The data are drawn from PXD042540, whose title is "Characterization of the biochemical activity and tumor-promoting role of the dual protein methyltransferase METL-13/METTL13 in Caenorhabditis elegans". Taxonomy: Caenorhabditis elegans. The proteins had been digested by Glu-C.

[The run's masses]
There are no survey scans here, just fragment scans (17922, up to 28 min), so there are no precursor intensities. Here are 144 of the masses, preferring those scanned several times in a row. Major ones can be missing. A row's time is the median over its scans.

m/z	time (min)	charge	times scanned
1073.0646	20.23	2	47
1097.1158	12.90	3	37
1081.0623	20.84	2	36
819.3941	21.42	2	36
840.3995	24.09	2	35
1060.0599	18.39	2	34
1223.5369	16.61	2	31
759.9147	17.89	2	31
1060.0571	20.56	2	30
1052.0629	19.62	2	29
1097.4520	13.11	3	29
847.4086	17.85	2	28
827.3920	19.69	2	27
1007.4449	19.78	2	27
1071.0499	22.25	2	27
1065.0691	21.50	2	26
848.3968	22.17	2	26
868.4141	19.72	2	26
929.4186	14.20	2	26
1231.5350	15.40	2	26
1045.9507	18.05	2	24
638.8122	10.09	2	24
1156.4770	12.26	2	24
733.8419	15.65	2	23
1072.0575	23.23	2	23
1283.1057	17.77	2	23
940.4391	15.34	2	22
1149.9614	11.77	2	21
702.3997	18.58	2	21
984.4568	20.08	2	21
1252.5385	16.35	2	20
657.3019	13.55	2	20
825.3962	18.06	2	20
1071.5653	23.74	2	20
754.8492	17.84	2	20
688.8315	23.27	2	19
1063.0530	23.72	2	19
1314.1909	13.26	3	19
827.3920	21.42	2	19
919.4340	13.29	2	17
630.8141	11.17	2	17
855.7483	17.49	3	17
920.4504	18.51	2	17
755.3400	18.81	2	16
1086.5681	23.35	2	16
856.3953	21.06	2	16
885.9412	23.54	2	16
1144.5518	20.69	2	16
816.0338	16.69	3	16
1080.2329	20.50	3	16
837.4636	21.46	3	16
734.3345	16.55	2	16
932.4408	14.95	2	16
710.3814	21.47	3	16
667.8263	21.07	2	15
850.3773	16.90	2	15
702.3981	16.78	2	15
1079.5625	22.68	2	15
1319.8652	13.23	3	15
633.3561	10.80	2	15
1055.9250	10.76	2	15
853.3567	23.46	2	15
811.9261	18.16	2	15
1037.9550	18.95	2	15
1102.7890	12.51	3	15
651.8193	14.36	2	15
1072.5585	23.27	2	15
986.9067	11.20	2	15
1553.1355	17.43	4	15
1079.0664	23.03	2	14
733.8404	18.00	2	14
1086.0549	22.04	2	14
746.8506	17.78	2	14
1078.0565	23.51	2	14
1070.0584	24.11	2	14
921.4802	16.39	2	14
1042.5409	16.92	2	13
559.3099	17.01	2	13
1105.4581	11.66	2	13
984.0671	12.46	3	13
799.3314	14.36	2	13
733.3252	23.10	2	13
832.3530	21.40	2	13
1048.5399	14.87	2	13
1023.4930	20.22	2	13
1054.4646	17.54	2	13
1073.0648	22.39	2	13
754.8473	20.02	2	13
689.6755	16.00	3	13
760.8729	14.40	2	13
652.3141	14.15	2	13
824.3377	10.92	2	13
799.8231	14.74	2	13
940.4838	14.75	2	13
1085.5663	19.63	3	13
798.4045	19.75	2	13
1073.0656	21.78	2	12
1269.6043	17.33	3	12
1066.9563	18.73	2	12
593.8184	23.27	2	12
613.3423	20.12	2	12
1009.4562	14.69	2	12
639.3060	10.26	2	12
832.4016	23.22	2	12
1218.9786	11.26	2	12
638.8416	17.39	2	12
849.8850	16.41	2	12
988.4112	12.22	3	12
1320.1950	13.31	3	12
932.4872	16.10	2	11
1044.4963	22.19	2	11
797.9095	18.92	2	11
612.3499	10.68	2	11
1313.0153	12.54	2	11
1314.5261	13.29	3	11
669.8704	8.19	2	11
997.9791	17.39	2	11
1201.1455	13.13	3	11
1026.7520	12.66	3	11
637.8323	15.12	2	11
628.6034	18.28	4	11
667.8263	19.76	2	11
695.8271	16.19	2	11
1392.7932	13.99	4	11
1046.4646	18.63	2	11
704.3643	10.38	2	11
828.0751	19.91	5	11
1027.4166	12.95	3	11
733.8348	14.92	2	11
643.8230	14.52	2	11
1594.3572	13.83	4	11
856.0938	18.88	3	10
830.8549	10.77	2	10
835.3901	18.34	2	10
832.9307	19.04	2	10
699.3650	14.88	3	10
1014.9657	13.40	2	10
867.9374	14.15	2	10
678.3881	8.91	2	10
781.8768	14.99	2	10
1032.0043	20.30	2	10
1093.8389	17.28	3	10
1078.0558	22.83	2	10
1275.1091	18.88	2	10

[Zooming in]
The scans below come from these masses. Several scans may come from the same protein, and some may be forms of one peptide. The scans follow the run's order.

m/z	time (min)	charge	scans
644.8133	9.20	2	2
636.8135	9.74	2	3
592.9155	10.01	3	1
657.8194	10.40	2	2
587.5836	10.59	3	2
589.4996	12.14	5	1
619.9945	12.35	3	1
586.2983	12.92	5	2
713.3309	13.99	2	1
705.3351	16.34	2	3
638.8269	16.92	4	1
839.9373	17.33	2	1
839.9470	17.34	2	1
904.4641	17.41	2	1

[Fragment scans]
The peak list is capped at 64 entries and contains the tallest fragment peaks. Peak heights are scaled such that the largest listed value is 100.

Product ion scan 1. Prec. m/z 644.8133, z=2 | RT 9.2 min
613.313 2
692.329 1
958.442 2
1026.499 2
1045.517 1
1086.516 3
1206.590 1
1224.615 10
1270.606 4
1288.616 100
Fragment annotation: b6 (692.329), y8 (958.442), b9-18 (1026.499), y9 (1086.516), parent (1288.616)
Shortlist: {"TTKM(+15.99)VDSKHPE": "90%"}

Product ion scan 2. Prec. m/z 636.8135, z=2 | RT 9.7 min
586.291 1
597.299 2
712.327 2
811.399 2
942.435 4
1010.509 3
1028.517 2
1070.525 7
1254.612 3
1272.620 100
Fragment annotation: y10^2+ (586.291), y5 (597.299), y6 (712.327), y7 (811.399), y8 (942.435), b9-18 (1010.509), b9 (1028.517), y9 (1070.525), parent (1272.620)
Shortlist: {"TTKMVDSKHPE": "99%"}

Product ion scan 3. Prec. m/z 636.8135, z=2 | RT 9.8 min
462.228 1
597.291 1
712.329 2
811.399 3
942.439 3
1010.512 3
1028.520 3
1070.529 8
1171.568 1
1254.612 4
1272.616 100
Same precursor as scan 2 and at about the same time. The peaks in common include scan 2's b9, y5, y6, y7, y8 and y9.
Fragment annotation: y5 (597.291), y6 (712.329), y7 (811.399), y8 (942.439), b9-18 (1010.512), b9 (1028.520), y9 (1070.529), y10 (1171.568)
Shortlist: {"TTKMVDSKHPE": "99%"}

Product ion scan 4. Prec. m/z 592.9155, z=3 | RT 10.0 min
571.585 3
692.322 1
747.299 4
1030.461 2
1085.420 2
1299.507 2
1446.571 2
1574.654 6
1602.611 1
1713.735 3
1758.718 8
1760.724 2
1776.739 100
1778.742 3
Fragment annotation: parent-64^3+ (571.585), b6 (692.322), y6 (747.299), b9 (1030.461), y9 (1085.420), y11 (1299.507), y12 (1446.571), y13 (1574.654), parent (1776.739)
Shortlist: {"TTKM(+15.99)VDSNHPDYSHE": "90%"}

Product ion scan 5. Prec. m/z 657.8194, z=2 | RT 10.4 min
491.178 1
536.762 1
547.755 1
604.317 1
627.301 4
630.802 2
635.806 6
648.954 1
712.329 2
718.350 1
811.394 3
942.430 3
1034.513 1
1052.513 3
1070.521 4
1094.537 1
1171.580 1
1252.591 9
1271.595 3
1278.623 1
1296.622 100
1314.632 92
Fragment annotation: y6 (712.329), b6 (718.350), y7 (811.394), y8 (942.430), b9-18 (1052.513), b9 (1070.521), y10 (1171.580), parent (1314.632)
Shortlist: {"(+42.01)-TTKMVDSKHPE": "35%", "other": "65%"}

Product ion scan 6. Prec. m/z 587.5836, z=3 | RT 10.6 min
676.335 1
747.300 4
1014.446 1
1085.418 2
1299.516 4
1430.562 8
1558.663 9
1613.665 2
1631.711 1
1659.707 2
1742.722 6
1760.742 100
Against scan 4, this peptide measures about 16.00 Da lighter. Recurring here: that scan's y6, y9 and y11. Shifted by that mass: that scan's b6 to 676.335, y12 to 1430.562, y13 to 1558.663.
Fragment annotation: b6 (676.335), y6 (747.300), y9 (1085.418), y11 (1299.516), y12 (1430.562), y13 (1558.663), y14 (1659.707)
Shortlist: {"TTKMVDSNHPDYSHE": "90%"}

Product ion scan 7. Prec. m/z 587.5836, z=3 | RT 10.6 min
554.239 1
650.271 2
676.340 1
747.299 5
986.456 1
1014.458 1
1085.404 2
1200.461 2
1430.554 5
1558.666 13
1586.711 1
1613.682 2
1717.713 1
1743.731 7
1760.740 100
The same precursor as scan 6 and at about the same time. Shared peaks include that scan's b6, y6, y12 and y13.
Fragment annotation: y11^2+ (650.271), b6 (676.340), y6 (747.299), b9 (1014.458), y10 (1200.461), y12 (1430.554), y13 (1558.666), b14 (1613.682)
Shortlist: {"TTKMVDSNHPDYSHE": "99%"}

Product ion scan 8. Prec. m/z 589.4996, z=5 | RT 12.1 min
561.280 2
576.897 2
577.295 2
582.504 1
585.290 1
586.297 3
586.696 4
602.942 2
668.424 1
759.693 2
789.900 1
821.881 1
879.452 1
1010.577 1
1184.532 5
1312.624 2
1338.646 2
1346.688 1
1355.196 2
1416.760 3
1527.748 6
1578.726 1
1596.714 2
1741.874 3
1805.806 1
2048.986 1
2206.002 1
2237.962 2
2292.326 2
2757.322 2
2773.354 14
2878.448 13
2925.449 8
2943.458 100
Fragment annotation: y21^3+ (759.693), y15^2+ (821.881), y8 (879.452), b10 (1010.577), y11 (1184.532), y12 (1312.624), b13 (1416.760), y14 (1527.748), y16 (1805.806), y20 (2206.002), y25 (2773.354), parent (2943.458)
Shortlist: {"GIVRLQAGTNKYDSQKGM(+15.99)TGFGTGRRE": "90%"}

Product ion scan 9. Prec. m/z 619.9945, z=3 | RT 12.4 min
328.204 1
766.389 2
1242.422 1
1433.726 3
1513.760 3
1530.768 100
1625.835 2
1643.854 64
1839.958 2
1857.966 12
Fragment annotation: y13 (1433.726), y14-17 (1513.760), y14 (1530.768), y15-18 (1625.835), y15 (1643.854)
Shortlist: {"TIIPSQAGWNKGDSQKK": "60%", "other": "40%"}

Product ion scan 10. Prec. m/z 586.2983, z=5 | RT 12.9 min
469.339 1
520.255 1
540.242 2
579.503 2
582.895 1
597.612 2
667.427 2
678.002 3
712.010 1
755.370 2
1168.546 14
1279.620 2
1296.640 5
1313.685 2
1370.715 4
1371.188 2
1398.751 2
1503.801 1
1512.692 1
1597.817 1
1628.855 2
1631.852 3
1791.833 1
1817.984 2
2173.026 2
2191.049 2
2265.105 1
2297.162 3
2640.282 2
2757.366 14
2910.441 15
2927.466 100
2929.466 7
Compared with scan 8, the neutral mass is about 16.01 Da lighter. Shifted by that mass: scan 8's y11 to 1168.546, y12 to 1296.640, y25 to 2757.366.
Fragment annotation: parent-17^5+ (582.895), b6 (667.427), y18^3+ (678.002), y11 (1168.546), y12-17 (1279.620), y12 (1296.640), b13-18 (1398.751), b14 (1503.801), b15 (1631.852), y20-17 (2173.026), y24-18 (2640.282), y25 (2757.366)
Shortlist: {"GIVRLQAGTNKYDSQKGMTGFGTGRRE": "60%", "other": "40%"}

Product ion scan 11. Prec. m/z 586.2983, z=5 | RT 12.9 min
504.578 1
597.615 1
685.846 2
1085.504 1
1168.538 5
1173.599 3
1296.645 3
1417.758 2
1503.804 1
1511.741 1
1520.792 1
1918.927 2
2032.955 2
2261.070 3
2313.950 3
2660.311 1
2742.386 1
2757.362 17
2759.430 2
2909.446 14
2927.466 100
Compared with scan 8, this peptide measures about 16.01 Da lighter. Shifted by that mass: that scan's y11 to 1168.538, y12 to 1296.645, y14 to 1511.741, y25 to 2757.362.
Fragment annotation: y14^3+ (504.578), y11 (1168.538), y12 (1296.645), b14 (1503.804), y14 (1511.741), y21 (2261.070), y25 (2757.362), parent (2927.466)
Shortlist: {"GIVRLQAGTNKYDSQKGMTGFGTGRRE": "60%", "other": "40%"}

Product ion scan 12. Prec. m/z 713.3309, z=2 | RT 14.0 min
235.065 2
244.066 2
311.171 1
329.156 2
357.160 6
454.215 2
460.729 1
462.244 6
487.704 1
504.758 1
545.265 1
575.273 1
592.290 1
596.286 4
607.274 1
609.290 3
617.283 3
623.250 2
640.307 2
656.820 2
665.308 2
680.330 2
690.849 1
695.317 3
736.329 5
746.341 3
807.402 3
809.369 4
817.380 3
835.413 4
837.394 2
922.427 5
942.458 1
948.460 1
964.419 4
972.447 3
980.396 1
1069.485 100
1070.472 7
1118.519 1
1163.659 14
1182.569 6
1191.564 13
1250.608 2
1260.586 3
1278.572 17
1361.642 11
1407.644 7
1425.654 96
Fragment annotation: b11^2+ (596.286), y5 (609.290), b6 (617.283), y6 (680.330), internal PYEAM(+15.99)K (736.329), b7 (746.341), y7 (809.369), b8 (817.380), b9 (964.419), y8 (972.447), y9 (1069.485), y10 (1182.569), b11 (1191.564), b12-18 (1260.586), parent (1425.654)
Shortlist: {"GGELPYEAM(+15.99)KVSE": "99%"}

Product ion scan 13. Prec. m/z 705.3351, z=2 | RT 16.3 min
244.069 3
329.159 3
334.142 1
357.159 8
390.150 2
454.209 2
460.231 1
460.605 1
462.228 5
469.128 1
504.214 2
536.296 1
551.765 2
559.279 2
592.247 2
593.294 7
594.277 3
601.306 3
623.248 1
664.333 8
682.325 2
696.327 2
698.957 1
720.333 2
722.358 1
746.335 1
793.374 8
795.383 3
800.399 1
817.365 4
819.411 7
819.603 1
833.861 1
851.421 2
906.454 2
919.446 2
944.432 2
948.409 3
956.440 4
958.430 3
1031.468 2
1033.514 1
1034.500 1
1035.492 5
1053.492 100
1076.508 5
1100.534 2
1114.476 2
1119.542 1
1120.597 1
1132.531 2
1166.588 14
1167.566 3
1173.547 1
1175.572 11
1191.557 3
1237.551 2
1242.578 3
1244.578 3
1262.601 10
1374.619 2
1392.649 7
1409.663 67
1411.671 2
Relative to scan 12, this peptide measures about 15.99 Da lighter. Recurring here: that scan's b7 and b8. Moved by the same mass: scan 12's b9 to 948.409, b11 to 1175.572, y5 to 593.294, y6 to 664.333, y7 to 793.374.
Fragment annotation: internal PYEAM (592.247), y5 (593.294), y6 (664.333), parent-18^2+ (696.327), internal PYEAMK (720.333), b7 (746.335), y7 (793.374), b8 (817.365), b9 (948.409), y8 (956.440), y9-18 (1035.492), y9 (1053.492), b10 (1076.508), y10 (1166.588), b11 (1175.572), b12-18 (1244.578), b12 (1262.601), parent (1409.663)
Shortlist: {"GGELPYEAMKVSE": "99%"}

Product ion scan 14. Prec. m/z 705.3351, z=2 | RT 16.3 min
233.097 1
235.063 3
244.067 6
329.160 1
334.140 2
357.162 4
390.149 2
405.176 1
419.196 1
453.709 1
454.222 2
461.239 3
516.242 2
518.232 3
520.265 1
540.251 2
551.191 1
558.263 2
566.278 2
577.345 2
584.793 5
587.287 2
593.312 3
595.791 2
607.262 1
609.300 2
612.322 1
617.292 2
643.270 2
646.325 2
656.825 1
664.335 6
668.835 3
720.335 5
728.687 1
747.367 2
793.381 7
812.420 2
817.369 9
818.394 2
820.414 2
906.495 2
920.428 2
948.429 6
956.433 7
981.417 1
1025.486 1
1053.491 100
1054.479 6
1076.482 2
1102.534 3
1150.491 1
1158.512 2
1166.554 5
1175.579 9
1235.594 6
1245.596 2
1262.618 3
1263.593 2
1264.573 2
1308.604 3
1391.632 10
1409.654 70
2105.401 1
Same precursor as scan 13 and at about the same time. The peaks in common include scan 13's b8, b9, b11, b12, y6, y7, y8 and y9.
Fragment annotation: b5 (454.222), b6 (617.292), y6-18 (646.325), y6 (664.335), internal PYEAMK (720.335), y7 (793.381), b8 (817.369), b9 (948.429), y8 (956.433), y9 (1053.491), y10 (1166.554), b11 (1175.579), b12-17 (1245.596), b12 (1262.618), parent (1409.654)
Shortlist: {"GGELPYEAMKVSE": "99%"}

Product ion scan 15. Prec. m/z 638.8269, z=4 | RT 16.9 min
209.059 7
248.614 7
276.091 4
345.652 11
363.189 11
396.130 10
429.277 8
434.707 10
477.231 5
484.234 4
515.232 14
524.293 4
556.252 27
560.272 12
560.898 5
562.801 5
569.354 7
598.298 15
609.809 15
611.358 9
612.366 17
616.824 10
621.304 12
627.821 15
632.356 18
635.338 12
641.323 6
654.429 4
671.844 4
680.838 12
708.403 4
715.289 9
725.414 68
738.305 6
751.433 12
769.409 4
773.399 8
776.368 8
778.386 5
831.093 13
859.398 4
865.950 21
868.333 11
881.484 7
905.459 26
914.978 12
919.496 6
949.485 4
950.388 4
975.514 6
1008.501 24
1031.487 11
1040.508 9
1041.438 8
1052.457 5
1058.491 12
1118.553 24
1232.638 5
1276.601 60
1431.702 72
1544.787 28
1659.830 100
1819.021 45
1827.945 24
Fragment annotation: b6 (611.358), y11-18^2+ (671.844), y11^2+ (680.838), b7 (725.414), b21^3+ (773.399), y15^2+ (865.950), y16-18^2+ (905.459), y9 (1118.553), y12 (1431.702), y13 (1544.787), y14 (1659.830), y16 (1827.945)
Shortlist: {"GVRVAQNPADLAELPEEKIRMSE": "90%"}

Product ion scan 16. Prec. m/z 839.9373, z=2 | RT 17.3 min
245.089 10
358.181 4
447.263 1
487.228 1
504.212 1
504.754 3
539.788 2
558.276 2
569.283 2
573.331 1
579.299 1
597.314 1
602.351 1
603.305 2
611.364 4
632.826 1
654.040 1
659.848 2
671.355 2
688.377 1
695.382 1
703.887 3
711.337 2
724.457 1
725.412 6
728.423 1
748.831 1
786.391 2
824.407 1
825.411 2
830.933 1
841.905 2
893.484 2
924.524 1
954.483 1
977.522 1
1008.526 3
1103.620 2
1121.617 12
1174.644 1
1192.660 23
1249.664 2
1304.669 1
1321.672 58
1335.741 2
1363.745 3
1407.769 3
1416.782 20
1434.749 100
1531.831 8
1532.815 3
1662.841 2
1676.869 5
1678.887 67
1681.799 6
Compared with scan 15, this peptide measures about 873.42 Da lighter. Recurring here: scan 15's b6 and b7. Shifted by that mass: scan 15's y12 to 558.276 (y5 here), y13 to 671.355 (y6 here).
Fragment annotation: y5 (558.276), b6 (611.364), y6 (671.355), b7 (725.412), y7 (786.391), parent-18^2+ (830.933), b9 (893.484), y9 (954.483), b10 (1008.526), b11 (1121.617), b12-18 (1174.644), b12 (1192.660), b13-17 (1304.669), b13 (1321.672), b14-18 (1416.782), b14 (1434.749), b15 (1531.831), parent (1678.887)
Shortlist: {"GVRVAQNPADLAELPE": "99%"}

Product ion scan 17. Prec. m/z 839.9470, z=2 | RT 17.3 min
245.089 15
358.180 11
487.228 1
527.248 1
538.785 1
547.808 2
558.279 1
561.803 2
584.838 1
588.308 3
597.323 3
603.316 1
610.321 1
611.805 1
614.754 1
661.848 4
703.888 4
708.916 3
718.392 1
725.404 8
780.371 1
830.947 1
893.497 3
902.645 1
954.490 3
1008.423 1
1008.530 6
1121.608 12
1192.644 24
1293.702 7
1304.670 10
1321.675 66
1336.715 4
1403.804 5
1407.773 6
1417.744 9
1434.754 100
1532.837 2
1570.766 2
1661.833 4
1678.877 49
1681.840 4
The same precursor as scan 16 and at about the same time. Shared peaks include that scan's b9, b10, b11, b12, b13, b14, y5 and y9.
Fragment annotation: y5 (558.279), b12-17^2+ (588.308), b7 (725.404), parent-18^2+ (830.947), b9 (893.497), y9 (954.490), b10 (1008.530), b11 (1121.608), b12 (1192.644), b13-17 (1304.670), b13 (1321.675), b14-17 (1417.744), b14 (1434.754), parent (1678.877)
Shortlist: {"GVRVAQNPADLAELPE": "90%"}

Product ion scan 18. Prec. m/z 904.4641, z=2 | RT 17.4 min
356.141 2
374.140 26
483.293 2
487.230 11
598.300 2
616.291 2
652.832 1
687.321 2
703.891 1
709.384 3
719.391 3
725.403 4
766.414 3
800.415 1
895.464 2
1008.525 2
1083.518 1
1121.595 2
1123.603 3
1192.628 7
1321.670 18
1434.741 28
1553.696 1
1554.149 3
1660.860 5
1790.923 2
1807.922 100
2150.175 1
Relative to scan 17, the neutral mass is about 129.03 Da heavier. Shared peaks include scan 17's b7, b10, b11, b12 and b13. Moved by the same mass: that scan's y5 to 687.321 (y6 here), y9 to 1083.518 (y10 here).
Fragment annotation: y3-18 (356.141), y5 (616.291), b13-17^2+ (652.832), y6 (687.321), b14-17^2+ (709.384), b7 (725.403), b15^2+ (766.414), y7 (800.415), parent-18^2+ (895.464), b10 (1008.525), y10 (1083.518), b11 (1121.595), b12 (1192.628), b13 (1321.670), b16 (1660.860), parent (1807.922)
Shortlist: {"GVRVAQNPADLAELPEE": "90%"}

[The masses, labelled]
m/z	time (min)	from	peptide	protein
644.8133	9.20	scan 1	TTKM(+15.99)VDSKHPE	unc-87
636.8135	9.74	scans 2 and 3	TTKMVDSKHPE	unc-87
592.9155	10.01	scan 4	TTKM(+15.99)VDSNHPDYSHE	unc-87
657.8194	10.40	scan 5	(+42.01)-TTKMVDSKHPE (only a guess)	unc-87, if the peptide is right
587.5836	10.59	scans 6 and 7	TTKMVDSNHPDYSHE	unc-87
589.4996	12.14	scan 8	GIVRLQAGTNKYDSQKGM(+15.99)TGFGTGRRE	unc-87
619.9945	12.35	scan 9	TIIPSQAGWNKGDSQKK (uncertain)	unc-87, if the peptide is right
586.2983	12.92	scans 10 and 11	GIVRLQAGTNKYDSQKGMTGFGTGRRE (uncertain)	unc-87, if the peptide is right
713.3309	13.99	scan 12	GGELPYEAM(+15.99)KVSE	unc-87
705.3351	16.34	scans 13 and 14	GGELPYEAMKVSE	unc-87
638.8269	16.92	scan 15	GVRVAQNPADLAELPEEKIRMSE	unc-87
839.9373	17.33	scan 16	GVRVAQNPADLAELPE	unc-87
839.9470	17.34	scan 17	GVRVAQNPADLAELPE	unc-87
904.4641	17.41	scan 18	GVRVAQNPADLAELPEE	unc-87

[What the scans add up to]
- Scans 1, 2, 3, 4, 6, 7, 8, 12, 13, 14, 15, 16, 17 and 18: 7 peptides of Protein unc-87 (unc-87, P37806). These scans cover residues 313-373, 409-423 and 502-514 of its 565 residues. Scans 5, 9, 10 and 11 may belong here too.